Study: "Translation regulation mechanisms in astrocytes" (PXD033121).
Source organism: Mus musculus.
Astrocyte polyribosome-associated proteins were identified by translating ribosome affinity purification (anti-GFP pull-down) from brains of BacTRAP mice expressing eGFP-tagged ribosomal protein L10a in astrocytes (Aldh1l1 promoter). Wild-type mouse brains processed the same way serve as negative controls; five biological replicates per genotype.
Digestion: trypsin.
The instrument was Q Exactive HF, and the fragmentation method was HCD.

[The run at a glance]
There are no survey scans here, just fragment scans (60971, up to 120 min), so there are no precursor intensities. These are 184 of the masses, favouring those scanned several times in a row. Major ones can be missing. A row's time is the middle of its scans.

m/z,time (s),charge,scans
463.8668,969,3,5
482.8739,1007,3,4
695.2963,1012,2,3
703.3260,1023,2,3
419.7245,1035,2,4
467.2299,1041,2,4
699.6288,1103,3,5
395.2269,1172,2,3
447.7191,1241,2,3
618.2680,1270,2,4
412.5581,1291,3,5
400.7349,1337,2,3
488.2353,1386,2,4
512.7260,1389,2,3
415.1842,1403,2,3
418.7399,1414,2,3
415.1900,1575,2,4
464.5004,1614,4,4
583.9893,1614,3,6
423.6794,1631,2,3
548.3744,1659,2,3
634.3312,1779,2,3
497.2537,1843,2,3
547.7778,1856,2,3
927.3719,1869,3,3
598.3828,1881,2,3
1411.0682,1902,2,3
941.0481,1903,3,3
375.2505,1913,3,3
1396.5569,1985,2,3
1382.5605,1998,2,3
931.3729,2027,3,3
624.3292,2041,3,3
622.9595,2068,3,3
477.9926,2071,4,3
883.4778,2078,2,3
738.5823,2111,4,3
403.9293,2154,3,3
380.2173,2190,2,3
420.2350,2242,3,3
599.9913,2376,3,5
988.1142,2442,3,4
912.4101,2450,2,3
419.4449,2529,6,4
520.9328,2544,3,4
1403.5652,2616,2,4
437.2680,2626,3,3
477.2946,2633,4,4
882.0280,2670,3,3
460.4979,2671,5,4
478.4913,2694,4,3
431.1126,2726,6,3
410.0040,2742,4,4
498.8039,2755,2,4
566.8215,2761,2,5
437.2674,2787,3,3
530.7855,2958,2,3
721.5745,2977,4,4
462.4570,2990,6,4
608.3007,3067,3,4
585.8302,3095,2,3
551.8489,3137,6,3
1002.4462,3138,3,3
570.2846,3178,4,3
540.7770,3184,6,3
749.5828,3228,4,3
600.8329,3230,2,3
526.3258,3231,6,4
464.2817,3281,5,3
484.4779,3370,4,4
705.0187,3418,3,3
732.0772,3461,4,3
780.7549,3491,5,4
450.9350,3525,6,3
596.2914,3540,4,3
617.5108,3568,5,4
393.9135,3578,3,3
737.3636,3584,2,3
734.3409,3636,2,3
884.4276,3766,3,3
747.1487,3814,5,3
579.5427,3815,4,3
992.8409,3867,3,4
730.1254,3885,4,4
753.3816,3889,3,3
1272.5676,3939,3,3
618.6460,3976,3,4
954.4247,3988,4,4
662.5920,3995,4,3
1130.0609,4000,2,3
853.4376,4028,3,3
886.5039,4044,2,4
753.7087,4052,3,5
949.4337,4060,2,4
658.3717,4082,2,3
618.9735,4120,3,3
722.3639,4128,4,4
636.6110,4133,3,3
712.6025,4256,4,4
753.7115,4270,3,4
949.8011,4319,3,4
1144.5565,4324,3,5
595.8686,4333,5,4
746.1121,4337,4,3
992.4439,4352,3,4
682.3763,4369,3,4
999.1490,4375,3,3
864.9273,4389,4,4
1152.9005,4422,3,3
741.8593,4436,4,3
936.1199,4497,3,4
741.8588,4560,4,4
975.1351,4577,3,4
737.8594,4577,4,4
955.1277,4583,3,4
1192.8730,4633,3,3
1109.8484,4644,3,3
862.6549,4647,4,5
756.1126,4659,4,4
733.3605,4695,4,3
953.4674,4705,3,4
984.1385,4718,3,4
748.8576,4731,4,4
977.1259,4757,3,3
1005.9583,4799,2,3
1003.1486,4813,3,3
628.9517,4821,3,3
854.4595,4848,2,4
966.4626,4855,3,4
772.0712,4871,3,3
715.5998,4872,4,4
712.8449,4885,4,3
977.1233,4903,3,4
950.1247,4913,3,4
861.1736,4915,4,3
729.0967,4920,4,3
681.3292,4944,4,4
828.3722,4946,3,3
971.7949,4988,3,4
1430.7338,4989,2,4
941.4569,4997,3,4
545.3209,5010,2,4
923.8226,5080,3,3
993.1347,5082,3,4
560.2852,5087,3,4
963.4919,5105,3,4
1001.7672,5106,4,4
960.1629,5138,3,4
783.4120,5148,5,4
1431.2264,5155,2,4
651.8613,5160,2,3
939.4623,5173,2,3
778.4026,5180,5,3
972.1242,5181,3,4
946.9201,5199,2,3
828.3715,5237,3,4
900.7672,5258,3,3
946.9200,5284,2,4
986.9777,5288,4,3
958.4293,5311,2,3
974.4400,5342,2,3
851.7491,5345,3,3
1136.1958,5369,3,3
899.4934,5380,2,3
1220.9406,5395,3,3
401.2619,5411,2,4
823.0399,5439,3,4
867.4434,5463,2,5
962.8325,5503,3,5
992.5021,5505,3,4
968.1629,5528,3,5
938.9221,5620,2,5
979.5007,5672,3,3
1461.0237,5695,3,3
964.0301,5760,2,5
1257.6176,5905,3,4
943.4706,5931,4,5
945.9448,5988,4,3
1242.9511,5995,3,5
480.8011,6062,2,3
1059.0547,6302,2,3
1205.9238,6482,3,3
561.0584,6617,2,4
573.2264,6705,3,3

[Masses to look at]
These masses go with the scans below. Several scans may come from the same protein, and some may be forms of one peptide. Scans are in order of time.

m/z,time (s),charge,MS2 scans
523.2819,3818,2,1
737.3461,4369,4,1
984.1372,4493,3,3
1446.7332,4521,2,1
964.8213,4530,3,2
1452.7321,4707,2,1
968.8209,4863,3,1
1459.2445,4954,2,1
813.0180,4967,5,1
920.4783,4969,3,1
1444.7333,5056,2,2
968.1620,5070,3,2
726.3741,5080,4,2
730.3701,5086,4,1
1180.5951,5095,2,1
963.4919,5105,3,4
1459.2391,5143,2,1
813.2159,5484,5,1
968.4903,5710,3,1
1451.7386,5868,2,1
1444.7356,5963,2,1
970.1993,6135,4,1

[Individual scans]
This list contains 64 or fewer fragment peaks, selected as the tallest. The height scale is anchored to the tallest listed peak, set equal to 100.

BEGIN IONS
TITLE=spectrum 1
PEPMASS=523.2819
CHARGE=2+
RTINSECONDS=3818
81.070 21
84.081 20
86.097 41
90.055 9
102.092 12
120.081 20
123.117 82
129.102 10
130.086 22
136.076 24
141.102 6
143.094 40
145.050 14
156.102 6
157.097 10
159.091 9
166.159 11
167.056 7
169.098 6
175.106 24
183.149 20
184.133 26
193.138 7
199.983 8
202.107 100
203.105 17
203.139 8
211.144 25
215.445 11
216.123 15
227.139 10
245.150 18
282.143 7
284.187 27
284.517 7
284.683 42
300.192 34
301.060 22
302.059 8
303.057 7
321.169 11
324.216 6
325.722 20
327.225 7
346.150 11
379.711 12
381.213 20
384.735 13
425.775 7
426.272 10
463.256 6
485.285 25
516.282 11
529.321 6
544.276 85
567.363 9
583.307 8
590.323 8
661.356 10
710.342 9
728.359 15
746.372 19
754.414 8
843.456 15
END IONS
Fragment ions: imm(L/I) = 86.097, y3 = 300.192, imm(Y) = 136.076, a2 = 175.106, b7 = 746.372, b2 = 203.105, b7-H2O = 728.359, y8 = 843.456, y1 = 90.055, b6 = 583.307, y2 = 203.139, b3-H2O = 282.143, y4 = 463.256
Matches:
1) TTPPSVYPLA | secure, 99%
Protein: Ig gamma-1 chain C region secreted form (Ighg1, P01868) (or a close relative)

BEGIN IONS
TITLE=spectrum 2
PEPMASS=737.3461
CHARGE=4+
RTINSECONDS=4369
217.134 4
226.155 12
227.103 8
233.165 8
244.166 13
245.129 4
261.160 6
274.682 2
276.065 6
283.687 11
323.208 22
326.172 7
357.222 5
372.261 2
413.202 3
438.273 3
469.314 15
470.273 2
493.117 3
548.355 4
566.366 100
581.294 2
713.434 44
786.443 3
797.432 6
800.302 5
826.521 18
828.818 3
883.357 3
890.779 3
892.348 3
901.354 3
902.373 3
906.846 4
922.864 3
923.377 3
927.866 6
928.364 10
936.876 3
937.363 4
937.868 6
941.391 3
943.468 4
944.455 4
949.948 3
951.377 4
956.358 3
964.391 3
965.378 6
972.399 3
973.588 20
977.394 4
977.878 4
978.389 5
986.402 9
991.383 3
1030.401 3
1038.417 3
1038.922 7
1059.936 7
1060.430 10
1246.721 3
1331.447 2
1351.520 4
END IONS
Fragment ions: y5 = 566.366, y6 = 713.434, int(PPK) = 323.208, y8 = 973.588, y7 = 826.521, y4 = 469.314, y2 = 244.166, y2-H2O = 226.155, y5²⁺ = 283.687, int(FI-CO) = 233.165, int(FI) = 261.160, b16²⁺ = 937.868, b2 = 276.065, b17-H2O²⁺ = 978.389, y6²⁺ = 357.222, int(FP) = 245.129, b11 = 1351.520, int(FP-CO) = 217.134, y24³⁺ = 944.455, y11 = 1246.721, b8 = 991.383, b4 = 493.117, y3 = 372.261
Matches:
1) DC(cam)GC(cam)KPC(cam)IC(cam)TVPEVSSVFIFPPKPK and an aluminium ion in place of three protons (+23.958 Da), position not fixed by the fragments | probable, 90%
Protein: Ig gamma-1 chain C region secreted form (Ighg1, P01868)

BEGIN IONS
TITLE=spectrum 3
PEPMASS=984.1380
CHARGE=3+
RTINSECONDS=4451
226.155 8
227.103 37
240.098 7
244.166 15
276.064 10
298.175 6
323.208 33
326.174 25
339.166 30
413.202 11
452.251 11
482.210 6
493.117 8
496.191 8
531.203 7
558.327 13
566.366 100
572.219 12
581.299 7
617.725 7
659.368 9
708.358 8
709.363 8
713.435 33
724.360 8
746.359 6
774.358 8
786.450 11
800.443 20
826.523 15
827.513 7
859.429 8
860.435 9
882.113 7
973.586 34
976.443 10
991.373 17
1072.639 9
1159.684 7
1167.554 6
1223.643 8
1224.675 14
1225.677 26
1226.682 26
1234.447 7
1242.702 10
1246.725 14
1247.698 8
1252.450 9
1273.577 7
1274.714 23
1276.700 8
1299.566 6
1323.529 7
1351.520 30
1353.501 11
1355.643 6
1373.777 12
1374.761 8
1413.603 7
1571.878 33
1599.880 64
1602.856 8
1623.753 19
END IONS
Relative to scan 2, this peptide measures about 4.04 Da heavier. Shared peaks include scan 2's b4, b8, b11, y2, y5, y6, y7 and y8.
Fragment ions: y5 = 566.366, y14 = 1599.880, int(PE) = 227.103, y8 = 973.586, y6 = 713.435, int(PPK) = 323.208, b11 = 1351.520, int(VPE) = 326.174, y11 = 1274.714, y14²⁺ = 800.443, b8 = 991.373, y7 = 826.523, y2 = 244.166, y12 = 1373.777, b2 = 276.064, b10 = 1252.450, y2-H2O = 226.155, b8²⁺ = 496.191, b4 = 493.117, a11 = 1323.529, int(PC(cam)IC(cam)) = 531.203, b10-H2O = 1234.447, y10 = 1159.684, b10-H2O²⁺ = 617.725, int(TVP) = 298.175
Matches:
1) DC(cam)GC(cam)KPC(cam)IC(cam)TVPEVS(fo)SVFIFPPKPK | probable, 85%
Protein: Ig gamma-1 chain C region secreted form (Ighg1, P01868)

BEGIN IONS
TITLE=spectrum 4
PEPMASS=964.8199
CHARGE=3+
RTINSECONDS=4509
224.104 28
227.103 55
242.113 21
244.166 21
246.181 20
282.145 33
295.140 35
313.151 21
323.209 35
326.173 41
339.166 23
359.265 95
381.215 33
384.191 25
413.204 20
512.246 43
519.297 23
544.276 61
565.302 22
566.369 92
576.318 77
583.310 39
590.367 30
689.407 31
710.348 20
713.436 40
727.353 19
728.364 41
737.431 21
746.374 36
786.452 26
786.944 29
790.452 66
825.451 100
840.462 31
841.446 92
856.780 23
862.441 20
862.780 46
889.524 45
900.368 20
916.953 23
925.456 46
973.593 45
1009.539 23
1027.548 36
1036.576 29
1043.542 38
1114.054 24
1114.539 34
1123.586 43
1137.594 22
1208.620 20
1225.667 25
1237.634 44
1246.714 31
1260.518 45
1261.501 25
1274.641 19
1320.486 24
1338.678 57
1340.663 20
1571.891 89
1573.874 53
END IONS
Fragment ions: y3 = 359.265, y5 = 576.318, y7 = 790.452, int(PPSVY) = 544.276, y12 = 1338.678, y8 = 889.524, y11 = 1237.634, y10 = 1123.586, b7-H2O = 728.364, b6 = 583.310, b10 = 1027.548, b7 = 746.374, b3-H2O = 282.145, int(PPSV) = 381.215, y6 = 689.407, b10-H2O = 1009.539, y4 = 519.297, b6-H2O = 565.302, int(AP(ox)G) = 242.113, y2 = 246.181
Matches:
1) TTPPSVYPLAP(ox)GSAAQTNSM(ox)VTLGC(cam)LVK | outside chance, 35%
Protein: Ig gamma-1 chain C region secreted form (Ighg1, P01868), if the peptide is right

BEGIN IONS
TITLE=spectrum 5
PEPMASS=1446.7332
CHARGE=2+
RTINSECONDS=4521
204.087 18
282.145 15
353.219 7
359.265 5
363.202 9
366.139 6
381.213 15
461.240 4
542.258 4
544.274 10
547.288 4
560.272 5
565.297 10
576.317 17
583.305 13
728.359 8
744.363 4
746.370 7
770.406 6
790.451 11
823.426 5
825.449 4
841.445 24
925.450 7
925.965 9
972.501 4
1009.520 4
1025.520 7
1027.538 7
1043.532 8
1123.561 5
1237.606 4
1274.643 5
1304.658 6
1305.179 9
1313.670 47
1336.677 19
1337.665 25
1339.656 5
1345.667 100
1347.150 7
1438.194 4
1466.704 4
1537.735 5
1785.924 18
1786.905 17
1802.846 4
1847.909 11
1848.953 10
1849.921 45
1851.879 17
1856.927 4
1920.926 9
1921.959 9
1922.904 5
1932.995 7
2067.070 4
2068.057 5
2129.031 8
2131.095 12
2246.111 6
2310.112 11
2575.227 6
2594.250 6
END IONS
Fragment ions: y26²⁺ = 1345.667, y26-CH4SO²⁺ = 1313.670, y18 = 1849.921, b14-H2O = 1337.665, y26-H2O²⁺ = 1336.677, y5 = 576.317, b3-H2O = 282.145, int(PPSV) = 381.213, b6 = 583.305, y22 = 2310.112, y7 = 790.451, b6-H2O = 565.297, int(PPSVY) = 544.274, y19 = 1920.926, b10 = 1043.532, y21-H2O = 2129.031, b7-H2O = 728.359, b10-H2O = 1025.520, y18²⁺ = 925.450, b7 = 746.370, b16-NH3 = 1537.735, y3 = 359.265, int(PSVYP(ox)) = 560.272, b9 = 972.501, int(YP(ox)LA) = 461.240, b19 = 1856.927, y11 = 1237.606, prec-NH3²⁺ = 1438.194
Matches:
1) TTPPSVYP(ox)LAPGSAAQTNSM(ox)VTLGC(cam)LVK | uncertain, 40%
Protein: Ig gamma-1 chain C region secreted form (Ighg1, P01868), if the peptide is right

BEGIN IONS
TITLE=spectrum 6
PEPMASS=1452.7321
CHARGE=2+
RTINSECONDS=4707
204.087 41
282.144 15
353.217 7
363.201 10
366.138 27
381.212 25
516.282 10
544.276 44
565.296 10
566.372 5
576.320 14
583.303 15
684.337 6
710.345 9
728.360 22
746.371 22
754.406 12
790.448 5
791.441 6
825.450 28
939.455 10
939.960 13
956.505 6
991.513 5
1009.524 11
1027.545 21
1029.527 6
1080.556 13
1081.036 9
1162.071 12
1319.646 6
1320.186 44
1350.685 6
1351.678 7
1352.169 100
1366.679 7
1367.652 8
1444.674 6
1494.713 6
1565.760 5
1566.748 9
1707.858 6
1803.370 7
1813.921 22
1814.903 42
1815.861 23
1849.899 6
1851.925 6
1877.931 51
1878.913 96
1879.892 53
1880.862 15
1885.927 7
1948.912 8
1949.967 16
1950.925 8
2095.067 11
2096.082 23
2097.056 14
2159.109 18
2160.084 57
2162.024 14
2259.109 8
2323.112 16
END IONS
Fragment ions: y18 = 1877.931, int(PPSVY) = 544.276, int(PPSV) = 381.212, b7 = 746.371, b7-H2O = 728.360, b10 = 1027.545, y21 = 2159.109, b3-H2O = 282.144, b6 = 583.303, y5 = 576.320, y18²⁺ M+1 = 939.960, b10-H2O = 1009.524, b6-H2O = 565.296, y18²⁺ = 939.455, y19 = 1948.912, y26²⁺ = 1351.678, y12 = 1366.679, b9 = 956.505, y13 = 1494.713, y7 = 790.448, y14 = 1565.760
Matches:
1) TTPPSVYPLAPGSAAQTNS(fo)M(ox)VTLGC(cam)LVK | outside chance, 25%
2) TTPPSVYPLAPGSAAQT(fo)NSM(ox)VTLGC(cam)LVK | outside chance, 15%
Protein: Ig gamma-1 chain C region secreted form (Ighg1, P01868), if the peptide is right

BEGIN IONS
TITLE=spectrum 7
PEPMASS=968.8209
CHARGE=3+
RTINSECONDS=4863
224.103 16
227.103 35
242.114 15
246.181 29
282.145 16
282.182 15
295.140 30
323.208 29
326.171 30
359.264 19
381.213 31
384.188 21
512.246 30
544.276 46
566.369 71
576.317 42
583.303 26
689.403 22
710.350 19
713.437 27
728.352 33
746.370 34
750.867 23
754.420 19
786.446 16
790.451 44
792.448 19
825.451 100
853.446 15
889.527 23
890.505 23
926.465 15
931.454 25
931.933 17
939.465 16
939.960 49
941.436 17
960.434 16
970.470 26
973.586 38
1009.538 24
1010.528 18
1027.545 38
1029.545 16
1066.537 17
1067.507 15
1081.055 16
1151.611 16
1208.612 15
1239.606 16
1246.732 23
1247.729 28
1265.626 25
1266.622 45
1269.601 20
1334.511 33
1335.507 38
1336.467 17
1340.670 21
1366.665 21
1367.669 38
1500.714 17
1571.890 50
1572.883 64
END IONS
Fragment ions: int(PPSVY) = 544.276, y7 = 790.451, y5 = 576.317, b10 = 1027.545, b7 = 746.370, b7-H2O = 728.352, int(PPSV) = 381.213, int(PGSAAQ) = 512.246, y2 = 246.181, b6 = 583.303, y11 = 1265.626, b10-H2O = 1009.538, y8 = 889.527, y6 = 689.403, y12 = 1366.665, int(PGSAA) = 384.188, y3 = 359.264, int(PGS-H2O) = 224.103, b3-H2O = 282.145, y18²⁺ = 939.465, int(PGS) = 242.114, int(PLA) = 282.182
Matches:
1) TTPPSVYPLAPGSAAQTNS(fo)M(ox)VTLGC(cam)LVK | outside chance, 35%
Protein: Ig gamma-1 chain C region secreted form (Ighg1, P01868), if the peptide is right

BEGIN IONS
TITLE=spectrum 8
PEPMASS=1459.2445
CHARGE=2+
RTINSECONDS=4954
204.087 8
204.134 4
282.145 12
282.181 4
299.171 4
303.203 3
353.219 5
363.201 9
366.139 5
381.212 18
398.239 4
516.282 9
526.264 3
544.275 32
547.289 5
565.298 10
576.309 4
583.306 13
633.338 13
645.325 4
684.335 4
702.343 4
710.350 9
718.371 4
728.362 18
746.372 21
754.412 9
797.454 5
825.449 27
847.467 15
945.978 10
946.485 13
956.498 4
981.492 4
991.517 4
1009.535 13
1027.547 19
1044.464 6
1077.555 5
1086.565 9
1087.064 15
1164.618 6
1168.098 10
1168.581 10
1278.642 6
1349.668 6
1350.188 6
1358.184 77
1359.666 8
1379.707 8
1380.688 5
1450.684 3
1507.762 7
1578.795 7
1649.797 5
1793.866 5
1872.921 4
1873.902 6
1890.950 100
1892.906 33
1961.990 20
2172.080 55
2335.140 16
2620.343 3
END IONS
Fragment ions: nothing assigned
Matches: unassigned

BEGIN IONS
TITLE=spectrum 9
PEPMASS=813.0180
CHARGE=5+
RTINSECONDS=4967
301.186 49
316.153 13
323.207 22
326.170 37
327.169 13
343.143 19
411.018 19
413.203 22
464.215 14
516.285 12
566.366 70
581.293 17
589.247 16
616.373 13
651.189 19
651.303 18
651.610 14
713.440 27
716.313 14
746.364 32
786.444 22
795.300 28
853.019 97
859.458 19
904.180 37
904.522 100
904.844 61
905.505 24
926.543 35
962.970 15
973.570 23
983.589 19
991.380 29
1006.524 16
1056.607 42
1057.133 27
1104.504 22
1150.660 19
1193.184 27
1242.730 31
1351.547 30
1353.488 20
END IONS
Fragment ions: nothing assigned
Matches: unidentified

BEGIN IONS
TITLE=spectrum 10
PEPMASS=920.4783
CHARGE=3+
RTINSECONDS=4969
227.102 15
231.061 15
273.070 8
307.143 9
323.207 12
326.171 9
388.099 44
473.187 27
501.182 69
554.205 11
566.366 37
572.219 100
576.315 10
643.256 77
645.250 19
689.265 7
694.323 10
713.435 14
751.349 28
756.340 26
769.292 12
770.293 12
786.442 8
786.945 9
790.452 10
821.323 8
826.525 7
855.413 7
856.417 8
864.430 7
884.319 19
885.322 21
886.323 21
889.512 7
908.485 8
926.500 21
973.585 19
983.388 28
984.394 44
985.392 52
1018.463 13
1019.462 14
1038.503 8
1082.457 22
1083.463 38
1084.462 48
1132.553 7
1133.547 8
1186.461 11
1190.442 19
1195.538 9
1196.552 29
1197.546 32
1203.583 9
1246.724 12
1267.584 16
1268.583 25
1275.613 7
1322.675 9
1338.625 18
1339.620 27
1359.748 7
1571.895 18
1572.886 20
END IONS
Fragment ions: b9 = 926.500, y7 = 790.452, y5 = 576.315, y12 = 1322.675, b9-H2O = 908.485, y8 = 889.512
Matches:
1) TPPSVYPLAPGSAAQTNSMVTLGC(cam)LVK | uncertain, 60%
Protein: Ig gamma-1 chain C region secreted form (Ighg1, P01868), if the peptide is right

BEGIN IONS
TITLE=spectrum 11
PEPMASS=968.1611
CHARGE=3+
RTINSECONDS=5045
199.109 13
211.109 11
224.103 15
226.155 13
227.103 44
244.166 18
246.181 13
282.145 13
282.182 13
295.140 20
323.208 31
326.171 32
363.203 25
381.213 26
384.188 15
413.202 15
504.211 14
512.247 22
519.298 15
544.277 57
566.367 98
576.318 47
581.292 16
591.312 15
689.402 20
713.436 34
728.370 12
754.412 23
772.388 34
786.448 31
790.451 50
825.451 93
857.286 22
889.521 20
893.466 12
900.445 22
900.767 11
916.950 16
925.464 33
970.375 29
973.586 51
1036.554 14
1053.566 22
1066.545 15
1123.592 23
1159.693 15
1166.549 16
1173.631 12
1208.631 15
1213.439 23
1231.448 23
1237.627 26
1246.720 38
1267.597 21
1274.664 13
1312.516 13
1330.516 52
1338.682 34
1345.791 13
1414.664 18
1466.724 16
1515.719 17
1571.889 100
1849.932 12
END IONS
Fragment ions: int(PPSVY) = 544.277, y7 = 790.451, y5 = 576.318, b7 = 772.388, y12 = 1338.682, y18²⁺ = 925.464, b3 = 326.171, y11 = 1237.627, int(PPSV) = 381.213, y10 = 1123.592, int(PGSAAQ) = 512.247, b10 = 1053.566, y6 = 689.402, y8 = 889.521, y18-NH3²⁺ = 916.950, y13 = 1466.724, y4 = 519.298, b6-H2O = 591.312, int(PGSAA) = 384.188, y9 = 1036.554, int(PLA) = 282.182, y2 = 246.181, int(PPS) = 282.145, y18 = 1849.932, y11-CH4SO = 1173.631, y18-CH4SO²⁺ = 893.466, b2-H2O = 211.109
Matches:
1) (+26)-TTPPSVYPLAPGSAAQTNSM(ox)VTLGC(cam)LVK | favoured, 80%
Protein: Ig gamma-1 chain C region secreted form (Ighg1, P01868), if the peptide is right

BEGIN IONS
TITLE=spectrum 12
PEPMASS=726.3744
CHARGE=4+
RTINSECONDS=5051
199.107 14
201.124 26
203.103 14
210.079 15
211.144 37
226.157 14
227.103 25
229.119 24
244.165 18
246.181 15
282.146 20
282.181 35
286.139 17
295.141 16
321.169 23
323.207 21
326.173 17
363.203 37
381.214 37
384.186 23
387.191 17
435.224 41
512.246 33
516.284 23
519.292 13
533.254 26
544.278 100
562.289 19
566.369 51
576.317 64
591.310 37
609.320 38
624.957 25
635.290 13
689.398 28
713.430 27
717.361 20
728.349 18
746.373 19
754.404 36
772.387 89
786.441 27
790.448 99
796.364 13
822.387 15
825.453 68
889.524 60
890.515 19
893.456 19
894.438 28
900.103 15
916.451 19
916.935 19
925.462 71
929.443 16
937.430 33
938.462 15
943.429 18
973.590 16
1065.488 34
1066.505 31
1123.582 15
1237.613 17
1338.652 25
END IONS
Fragment ions: int(PPSVY) = 544.278, y7 = 790.448, b7 = 772.387, y18²⁺ = 925.462, y5 = 576.317, y8 = 889.524, b6 = 609.320, int(PPSV) = 381.214, b6-H2O = 591.310, int(PLA) = 282.181, int(PGSAAQ) = 512.246, y6 = 689.398, a2 = 201.124, y12 = 1338.652, b2 = 229.119, int(PGSAA) = 384.186, int(PPS) = 282.146, y18-CH4SO²⁺ = 893.456, y10²⁺ = 562.289, y18-H2O²⁺ = 916.451, y18-NH3²⁺ = 916.935, y11 = 1237.613, b3 = 326.173, y10 = 1123.582, y2 = 246.181, y4 = 519.292
Matches:
1) (+26)-TTPPSVYPLAPGSAAQTNSM(ox)VTLGC(cam)LVK | favoured, 75%
Protein: Ig gamma-1 chain C region secreted form (Ighg1, P01868), if the peptide is right

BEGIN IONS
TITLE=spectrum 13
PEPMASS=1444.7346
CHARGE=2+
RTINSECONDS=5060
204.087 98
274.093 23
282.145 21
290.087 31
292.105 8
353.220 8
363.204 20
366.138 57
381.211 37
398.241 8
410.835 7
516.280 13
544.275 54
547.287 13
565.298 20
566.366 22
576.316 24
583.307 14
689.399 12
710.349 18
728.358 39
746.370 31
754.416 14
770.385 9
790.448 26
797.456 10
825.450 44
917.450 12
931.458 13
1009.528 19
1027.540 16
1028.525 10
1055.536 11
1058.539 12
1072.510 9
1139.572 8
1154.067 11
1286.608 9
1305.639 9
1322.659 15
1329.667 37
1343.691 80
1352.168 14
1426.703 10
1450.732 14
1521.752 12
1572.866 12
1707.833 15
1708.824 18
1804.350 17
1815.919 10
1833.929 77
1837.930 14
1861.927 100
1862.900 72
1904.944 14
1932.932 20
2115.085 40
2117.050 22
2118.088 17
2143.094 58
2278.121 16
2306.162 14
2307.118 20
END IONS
Fragment ions: y18 = 1861.927, y26²⁺ = 1343.691, y21 = 2143.094, int(PPSVY) = 544.275, b7-H2O = 728.358, int(PPSV) = 381.211, b7 = 746.370, y7 = 790.448, y5 = 576.316, b3-H2O = 282.145, y19 = 1932.932, b6-H2O = 565.298, b10-H2O = 1009.528, y16 M+1 = 1708.824, b10 = 1027.540, y12 = 1322.659, y16 = 1707.833, y13 = 1450.732, b6 = 583.307, y22 = 2306.162, y18²⁺ = 931.458, y14 = 1521.752, y6 = 689.399, y12-NH3 = 1305.639
Matches:
1) TTPPSVYPLAPGS(fo)AAQTNSMVTLGC(cam)LVK | uncertain, 40%
Protein: Ig gamma-1 chain C region secreted form (Ighg1, P01868), if the peptide is right

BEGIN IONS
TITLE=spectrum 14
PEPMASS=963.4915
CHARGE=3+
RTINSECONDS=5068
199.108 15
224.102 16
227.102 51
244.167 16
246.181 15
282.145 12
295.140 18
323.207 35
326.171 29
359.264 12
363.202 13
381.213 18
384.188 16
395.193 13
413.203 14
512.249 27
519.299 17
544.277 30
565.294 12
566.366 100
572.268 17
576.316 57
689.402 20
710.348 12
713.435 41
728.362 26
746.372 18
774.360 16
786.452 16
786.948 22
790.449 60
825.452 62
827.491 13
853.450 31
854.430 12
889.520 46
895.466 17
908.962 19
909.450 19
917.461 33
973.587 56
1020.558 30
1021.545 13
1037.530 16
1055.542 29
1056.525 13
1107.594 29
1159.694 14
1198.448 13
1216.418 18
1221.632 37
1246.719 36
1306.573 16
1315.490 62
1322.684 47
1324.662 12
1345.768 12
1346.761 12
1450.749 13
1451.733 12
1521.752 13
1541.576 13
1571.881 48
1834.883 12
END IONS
Fragment ions: nothing assigned
Matches: unknown

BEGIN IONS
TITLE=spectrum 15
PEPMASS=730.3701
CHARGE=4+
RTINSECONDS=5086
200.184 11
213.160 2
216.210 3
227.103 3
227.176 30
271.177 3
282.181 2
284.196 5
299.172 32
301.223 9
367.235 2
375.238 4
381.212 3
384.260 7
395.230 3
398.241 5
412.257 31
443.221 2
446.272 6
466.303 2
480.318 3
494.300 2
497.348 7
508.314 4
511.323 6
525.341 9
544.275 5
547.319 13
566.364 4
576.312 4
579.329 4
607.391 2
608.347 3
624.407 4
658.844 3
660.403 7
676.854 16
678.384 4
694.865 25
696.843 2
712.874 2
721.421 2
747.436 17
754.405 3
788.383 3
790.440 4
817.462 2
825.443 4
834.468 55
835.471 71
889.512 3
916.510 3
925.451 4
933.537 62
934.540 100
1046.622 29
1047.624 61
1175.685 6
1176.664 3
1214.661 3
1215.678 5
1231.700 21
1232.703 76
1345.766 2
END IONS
Fragment ions: y5 = 576.312, y18²⁺ = 925.451, y7 = 790.440, b7 = 788.383, y8 = 889.512, b2-H2O = 227.103
Matches:
1) (ac)-TTPPSVYPLAPGSAAQTNSM(ox)VTLGC(cam)LVK | outside chance, 25%
Protein: Ig gamma-1 chain C region secreted form (Ighg1, P01868), if the peptide is right

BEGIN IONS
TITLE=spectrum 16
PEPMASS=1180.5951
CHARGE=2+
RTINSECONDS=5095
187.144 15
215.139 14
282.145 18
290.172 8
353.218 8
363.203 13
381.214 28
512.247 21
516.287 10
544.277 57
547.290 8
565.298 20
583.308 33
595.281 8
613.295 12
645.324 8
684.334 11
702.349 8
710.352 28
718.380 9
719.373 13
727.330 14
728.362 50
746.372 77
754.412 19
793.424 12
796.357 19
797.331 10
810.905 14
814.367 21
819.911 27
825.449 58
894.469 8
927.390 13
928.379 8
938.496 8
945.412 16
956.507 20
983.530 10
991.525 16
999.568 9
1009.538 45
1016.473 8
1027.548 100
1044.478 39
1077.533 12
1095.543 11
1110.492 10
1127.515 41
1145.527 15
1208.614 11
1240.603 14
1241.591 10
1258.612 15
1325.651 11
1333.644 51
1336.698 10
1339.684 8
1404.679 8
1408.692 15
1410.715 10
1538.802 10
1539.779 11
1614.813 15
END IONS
Relative to scan 1, this peptide measures about 1314.63 Da heavier. The peaks in common include scan 1's b6 and b7. Moved by the same mass: that scan's y1 to 1404.679 (y15 here), y3 to 1614.813 (y17 here).
Fragment ions: b10 = 1027.548, b7 = 746.372, int(PPSVY) = 544.277, y14 = 1333.644, b7-H2O = 728.362, b10-H2O = 1009.538, b6 = 583.308, int(PPSV) = 381.214, int(PGSAAQ) = 512.247, b6-H2O = 565.298, b9 = 956.507, b3-H2O = 282.145, y17 = 1614.813, b16 = 1538.802, b15 = 1410.715, a7 = 718.380, b9-H2O = 938.496, y15 = 1404.679, y3 = 290.172, b14 = 1339.684
Matches:
1) TTPPSVYPLAPGSAAQTNSMVTLG | probable, 90%
Protein: Ig gamma-1 chain C region secreted form (Ighg1, P01868)

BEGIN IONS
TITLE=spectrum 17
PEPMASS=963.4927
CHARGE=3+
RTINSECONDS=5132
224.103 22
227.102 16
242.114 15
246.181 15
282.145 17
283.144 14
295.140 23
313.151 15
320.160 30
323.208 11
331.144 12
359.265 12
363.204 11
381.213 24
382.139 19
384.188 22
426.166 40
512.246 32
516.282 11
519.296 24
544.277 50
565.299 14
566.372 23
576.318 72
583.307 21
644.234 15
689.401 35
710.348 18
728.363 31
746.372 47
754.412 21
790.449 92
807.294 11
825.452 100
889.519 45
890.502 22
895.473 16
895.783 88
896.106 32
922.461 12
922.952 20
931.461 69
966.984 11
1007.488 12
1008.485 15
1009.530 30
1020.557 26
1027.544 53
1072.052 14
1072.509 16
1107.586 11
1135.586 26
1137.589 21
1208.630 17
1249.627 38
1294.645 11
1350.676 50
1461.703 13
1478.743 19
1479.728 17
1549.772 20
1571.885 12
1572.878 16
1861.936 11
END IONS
Relative to scan 16, the neutral mass is about 528.28 Da heavier. The peaks in common include that scan's b6, b7 and b10.
Fragment ions: y7 = 790.449, y5 = 576.318, y18²⁺ = 931.461, b10 = 1027.544, int(PPSVY) = 544.277, y12 = 1350.676, b7 = 746.372, y8 = 889.519, y11 = 1249.627, y6 = 689.401, int(PGSAAQ) = 512.246, b7-H2O = 728.363, b10-H2O = 1009.530, y10 = 1135.586, y9 = 1020.557, y4 = 519.296, int(PPSV) = 381.213, int(PGS-H2O) = 224.103, int(PGSAA) = 384.188, b6 = 583.307, y18-NH3²⁺ = 922.952, y14 = 1549.772, y13 = 1478.743, b3-H2O = 282.145, y2 = 246.181, int(APGS) = 313.151, int(PGS) = 242.114, b6-H2O = 565.299, y21²⁺ = 1072.052, y13-NH3 = 1461.703, int(LGC(cam)) = 331.144, y3 = 359.265, y18-H2O²⁺ = 922.461, y19²⁺ = 966.984
Matches:
1) TTPPSVYPLAPGSAAQTNS(fo)MVTLGC(cam)LVK | probable, 90%
Protein: Ig gamma-1 chain C region secreted form (Ighg1, P01868)

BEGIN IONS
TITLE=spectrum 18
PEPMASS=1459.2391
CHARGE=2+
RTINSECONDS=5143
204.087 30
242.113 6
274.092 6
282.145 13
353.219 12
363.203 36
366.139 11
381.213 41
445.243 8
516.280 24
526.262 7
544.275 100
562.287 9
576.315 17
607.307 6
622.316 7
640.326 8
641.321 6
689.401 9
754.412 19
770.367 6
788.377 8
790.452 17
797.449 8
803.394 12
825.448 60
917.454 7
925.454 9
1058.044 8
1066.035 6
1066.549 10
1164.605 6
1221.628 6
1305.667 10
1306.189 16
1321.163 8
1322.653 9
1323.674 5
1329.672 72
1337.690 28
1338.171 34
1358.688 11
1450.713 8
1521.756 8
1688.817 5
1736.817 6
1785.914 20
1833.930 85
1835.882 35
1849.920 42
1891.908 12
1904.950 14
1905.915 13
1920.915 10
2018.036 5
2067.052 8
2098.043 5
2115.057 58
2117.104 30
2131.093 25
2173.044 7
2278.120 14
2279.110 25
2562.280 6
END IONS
Fragment ions: nothing assigned
Matches: unassigned

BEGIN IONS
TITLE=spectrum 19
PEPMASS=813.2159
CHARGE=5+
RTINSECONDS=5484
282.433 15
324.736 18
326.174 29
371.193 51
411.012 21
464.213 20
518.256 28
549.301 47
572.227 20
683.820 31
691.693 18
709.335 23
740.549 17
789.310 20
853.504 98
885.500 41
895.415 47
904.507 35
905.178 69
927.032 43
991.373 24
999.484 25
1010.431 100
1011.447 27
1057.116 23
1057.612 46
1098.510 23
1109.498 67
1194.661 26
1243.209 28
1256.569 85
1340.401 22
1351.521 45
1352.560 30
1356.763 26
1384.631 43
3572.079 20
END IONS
Fragment ions: y15²⁺ = 853.504, y18²⁺ M+1 = 1057.612, b11 = 1351.521, y16²⁺ = 927.032, y24³⁺ = 904.507, y22²⁺ = 1243.209, b8 = 991.373, y18²⁺ = 1057.116, b13²⁺ = 789.310
Matches:
1) DC(cam)GC(cam)KPC(cam)IC(cam)TVPEVSSVFIFPPKPK(cm)DVLTITLTPK | outside chance, 15%
2) DC(cam)GC(cam)KPC(cam)IC(cam)TVPEVSSVFIFPPK(cm)PKDVLTITLTPK | outside chance, 15%
Protein: Ig gamma-1 chain C region secreted form (Ighg1, P01868), if the peptide is right

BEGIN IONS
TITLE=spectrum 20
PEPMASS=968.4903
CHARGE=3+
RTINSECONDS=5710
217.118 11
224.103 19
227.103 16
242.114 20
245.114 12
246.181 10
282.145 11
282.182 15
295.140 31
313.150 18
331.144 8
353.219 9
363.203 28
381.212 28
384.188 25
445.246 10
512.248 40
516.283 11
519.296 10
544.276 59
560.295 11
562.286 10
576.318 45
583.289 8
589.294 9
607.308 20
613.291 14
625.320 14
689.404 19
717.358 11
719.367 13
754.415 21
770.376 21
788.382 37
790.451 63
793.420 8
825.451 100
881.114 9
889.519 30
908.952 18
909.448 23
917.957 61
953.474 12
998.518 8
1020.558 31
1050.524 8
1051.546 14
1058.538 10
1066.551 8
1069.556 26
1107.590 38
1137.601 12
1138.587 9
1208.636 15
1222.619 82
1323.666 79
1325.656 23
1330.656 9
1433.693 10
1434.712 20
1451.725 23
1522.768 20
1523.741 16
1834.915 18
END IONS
Fragment ions: nothing assigned
Matches: no reliable match

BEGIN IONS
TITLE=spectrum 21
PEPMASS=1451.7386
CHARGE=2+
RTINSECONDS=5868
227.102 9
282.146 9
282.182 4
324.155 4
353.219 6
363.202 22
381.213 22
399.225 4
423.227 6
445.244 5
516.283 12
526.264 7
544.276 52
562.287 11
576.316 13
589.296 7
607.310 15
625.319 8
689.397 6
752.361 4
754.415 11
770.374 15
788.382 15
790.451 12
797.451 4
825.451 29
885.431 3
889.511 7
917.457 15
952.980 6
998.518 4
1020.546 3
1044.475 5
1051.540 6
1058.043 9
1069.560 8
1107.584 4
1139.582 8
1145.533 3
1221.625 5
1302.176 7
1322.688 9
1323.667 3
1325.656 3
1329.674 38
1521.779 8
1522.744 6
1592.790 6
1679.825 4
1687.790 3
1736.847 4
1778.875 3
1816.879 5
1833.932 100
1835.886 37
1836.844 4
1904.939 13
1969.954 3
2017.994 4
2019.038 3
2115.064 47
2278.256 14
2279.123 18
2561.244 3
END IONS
Compared with scan 17, this peptide measures about 14.01 Da heavier. Shared peaks include that scan's y5, y6, y7, y8 and y9.
Fragment ions: y18 = 1833.932, int(PPSVY) = 544.276, y21 = 2115.064, y26²⁺ = 1329.674, int(PPSV) = 381.213, y18²⁺ = 917.457, b7 = 788.382, b6-H2O = 607.310, b7-H2O = 770.374, y19 = 1904.939, y5 = 576.316, y7 = 790.451, b2-H2O = 227.102, y21²⁺ = 1058.043, y12 = 1322.688, int(PPS) = 282.146, b10 = 1069.560, y14 = 1521.779, y22²⁺ = 1139.582, b6 = 625.319, y8 = 889.511, y15 = 1592.790, y6 = 689.397, b10-H2O = 1051.540, y19²⁺ = 952.980, y18-NH3 = 1816.879, y11 = 1221.625, int(YPLA) = 445.244, y17 = 1736.847, y10 = 1107.584, y20 = 2017.994, int(PLA) = 282.182, b9 = 998.518, b3-H2O = 324.155, y16 = 1679.825, y9 = 1020.546, b8 = 885.431, b18-NH3 = 1778.875
Matches:
1) (ac)-TTPPSVYPLAPGSAAQTNSMVTLGC(cam)LVK | favoured, 75%
Protein: Ig gamma-1 chain C region secreted form (Ighg1, P01868), if the peptide is right

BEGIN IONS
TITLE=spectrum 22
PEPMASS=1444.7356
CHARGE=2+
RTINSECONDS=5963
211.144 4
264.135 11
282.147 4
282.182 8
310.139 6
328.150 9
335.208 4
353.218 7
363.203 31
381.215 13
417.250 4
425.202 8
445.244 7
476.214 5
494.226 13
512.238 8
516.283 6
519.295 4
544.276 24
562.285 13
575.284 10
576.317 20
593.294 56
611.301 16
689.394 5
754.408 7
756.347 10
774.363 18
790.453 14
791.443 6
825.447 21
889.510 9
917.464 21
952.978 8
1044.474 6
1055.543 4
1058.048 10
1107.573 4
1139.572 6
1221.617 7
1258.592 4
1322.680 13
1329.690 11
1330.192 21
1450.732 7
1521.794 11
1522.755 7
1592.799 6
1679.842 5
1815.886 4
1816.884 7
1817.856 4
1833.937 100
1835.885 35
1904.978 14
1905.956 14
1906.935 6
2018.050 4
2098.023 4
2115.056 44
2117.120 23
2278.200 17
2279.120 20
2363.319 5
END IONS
Same neutral mass as scan 17, in a different charge state, but 14 min later. A modification may sit on another residue here, which would move the fragments between the two sites. Recurring here: scan 17's y4, y5, y6, y7 and y8.
Fragment ions: y18 = 1833.937, b6-H2O = 593.294, y21 = 2115.056, int(PPSVY) = 544.276, y26²⁺ M+1 = 1330.192, y18²⁺ = 917.464, y5 = 576.317, b7 = 774.363, y22 = 2278.200, b6 = 611.301, y7 = 790.453, y19 = 1904.978, b5-H2O = 494.226, y12 = 1322.680, int(PPSV) = 381.215, y26²⁺ = 1329.690, y14 = 1521.794, y21²⁺ = 1058.048, b7-H2O = 756.347, b3 = 328.150, y8 = 889.510, int(PLA) = 282.182, b4 = 425.202, b5 = 512.238, y19²⁺ = 952.978, int(YPLA) = 445.244, y18-NH3 = 1816.884, y11 = 1221.617, y13 = 1450.732, y15 = 1592.799, y22²⁺ = 1139.572, b3-H2O = 310.139, y16 = 1679.842, y6 = 689.394, y10 = 1107.573, int(PL) = 211.144, b10 = 1055.543, y4 = 519.295, y20 = 2018.050, y18-H2O = 1815.886
Matches:
1) (fo)-TTPPSVYPLAPGSAAQTNSMVTLGC(cam)LVK | favoured, 75%
2) T(fo)TPPSVYPLAPGSAAQTNSMVTLGC(cam)LVK | outside chance, 5%
3) TT(fo)PPSVYPLAPGSAAQTNSMVTLGC(cam)LVK | outside chance, 5%
Protein: Ig gamma-1 chain C region secreted form (Ighg1, P01868)

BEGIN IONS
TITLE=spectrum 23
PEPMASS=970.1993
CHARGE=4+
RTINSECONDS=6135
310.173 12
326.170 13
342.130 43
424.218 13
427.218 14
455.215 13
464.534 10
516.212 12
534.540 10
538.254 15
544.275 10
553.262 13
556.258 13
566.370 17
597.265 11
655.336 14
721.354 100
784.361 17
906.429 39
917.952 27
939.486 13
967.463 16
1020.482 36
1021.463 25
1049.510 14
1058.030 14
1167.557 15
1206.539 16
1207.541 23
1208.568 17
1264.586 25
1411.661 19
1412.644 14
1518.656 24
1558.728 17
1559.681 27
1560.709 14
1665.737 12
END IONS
Fragment ions: y6 = 721.354, int(PED) = 342.130, y8 = 906.429, y9 = 1020.482, y10 M+1 = 1207.541, y10 = 1206.539, y3 = 424.218, b3-NH3 = 326.170, int(PEDI) = 455.215, int(PEDIT) = 556.258, y4 = 553.262, y2 = 310.173
Matches:
1) DKVSLTC(cam)M(ox)ITDFFPEDITVEWQWNGQPAENYK | uncertain, 40%
2) DKVSLTC(cam)M(ox)ITNFFPEDITVEWQWN(deam)GQPAENYK | outside chance, 15%
Protein: Ig gamma-1 chain C region secreted form (Ighg1, P01868), if the peptide is right

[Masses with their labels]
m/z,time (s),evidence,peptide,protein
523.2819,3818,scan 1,TTPPSVYPLA,Ighg1 (or a close relative)
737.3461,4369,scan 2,"DC(cam)GC(cam)KPC(cam)IC(cam)TVPEVSSVFIFPPKPK plus an aluminium ion in place of three protons (+23.958 Da), site not determined",Ighg1
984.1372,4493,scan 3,DC(cam)GC(cam)KPC(cam)IC(cam)TVPEVS(fo)SVFIFPPKPK,Ighg1
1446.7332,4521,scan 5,TTPPSVYP(ox)LAPGSAAQTNSM(ox)VTLGC(cam)LVK (only a guess),"Ighg1, if the peptide is right"
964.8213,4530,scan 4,TTPPSVYPLAP(ox)GSAAQTNSM(ox)VTLGC(cam)LVK (only a guess),"Ighg1, if the peptide is right"
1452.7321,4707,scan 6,TTPPSVYPLAPGSAAQTNS(fo)M(ox)VTLGC(cam)LVK (only a guess),"Ighg1, if the peptide is right"
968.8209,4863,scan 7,TTPPSVYPLAPGSAAQTNS(fo)M(ox)VTLGC(cam)LVK (only a guess),"Ighg1, if the peptide is right"
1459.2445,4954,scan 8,unlabelled,-
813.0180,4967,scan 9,unlabelled,-
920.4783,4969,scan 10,TPPSVYPLAPGSAAQTNSMVTLGC(cam)LVK (uncertain),"Ighg1, if the peptide is right"
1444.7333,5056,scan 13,TTPPSVYPLAPGS(fo)AAQTNSMVTLGC(cam)LVK (only a guess),"Ighg1, if the peptide is right"
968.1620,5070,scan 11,(+26)-TTPPSVYPLAPGSAAQTNSM(ox)VTLGC(cam)LVK (uncertain),"Ighg1, if the peptide is right"
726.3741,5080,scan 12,(+26)-TTPPSVYPLAPGSAAQTNSM(ox)VTLGC(cam)LVK (uncertain),"Ighg1, if the peptide is right"
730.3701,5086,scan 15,(ac)-TTPPSVYPLAPGSAAQTNSM(ox)VTLGC(cam)LVK (only a guess),"Ighg1, if the peptide is right"
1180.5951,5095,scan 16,TTPPSVYPLAPGSAAQTNSMVTLG,Ighg1
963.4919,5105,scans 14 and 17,TTPPSVYPLAPGSAAQTNS(fo)MVTLGC(cam)LVK,Ighg1
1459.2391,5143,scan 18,unlabelled,-
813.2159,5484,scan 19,DC(cam)GC(cam)KPC(cam)IC(cam)TVPEVSSVFIFPPKPK(cm)DVLTITLTPK (only a guess),"Ighg1, if the peptide is right"
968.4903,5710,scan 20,unlabelled,-
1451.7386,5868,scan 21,(ac)-TTPPSVYPLAPGSAAQTNSMVTLGC(cam)LVK (uncertain),"Ighg1, if the peptide is right"
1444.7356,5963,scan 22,(fo)-TTPPSVYPLAPGSAAQTNSMVTLGC(cam)LVK (site uncertain),Ighg1
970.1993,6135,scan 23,DKVSLTC(cam)M(ox)ITDFFPEDITVEWQWNGQPAENYK (only a guess),"Ighg1, if the peptide is right"

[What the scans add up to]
- Scans 1, 2, 3, 16, 17 and 22: 4 peptides of Ig gamma-1 chain C region secreted form (Ighg1, P01868). These scans cover residues 3-30 and 101-125 of its 324 residues. 1 of the peptides could also come from a close relative. Scans 4, 5, 6, 7, 10, 11, 12, 13, 15, 19, 21 and 23 may belong here too.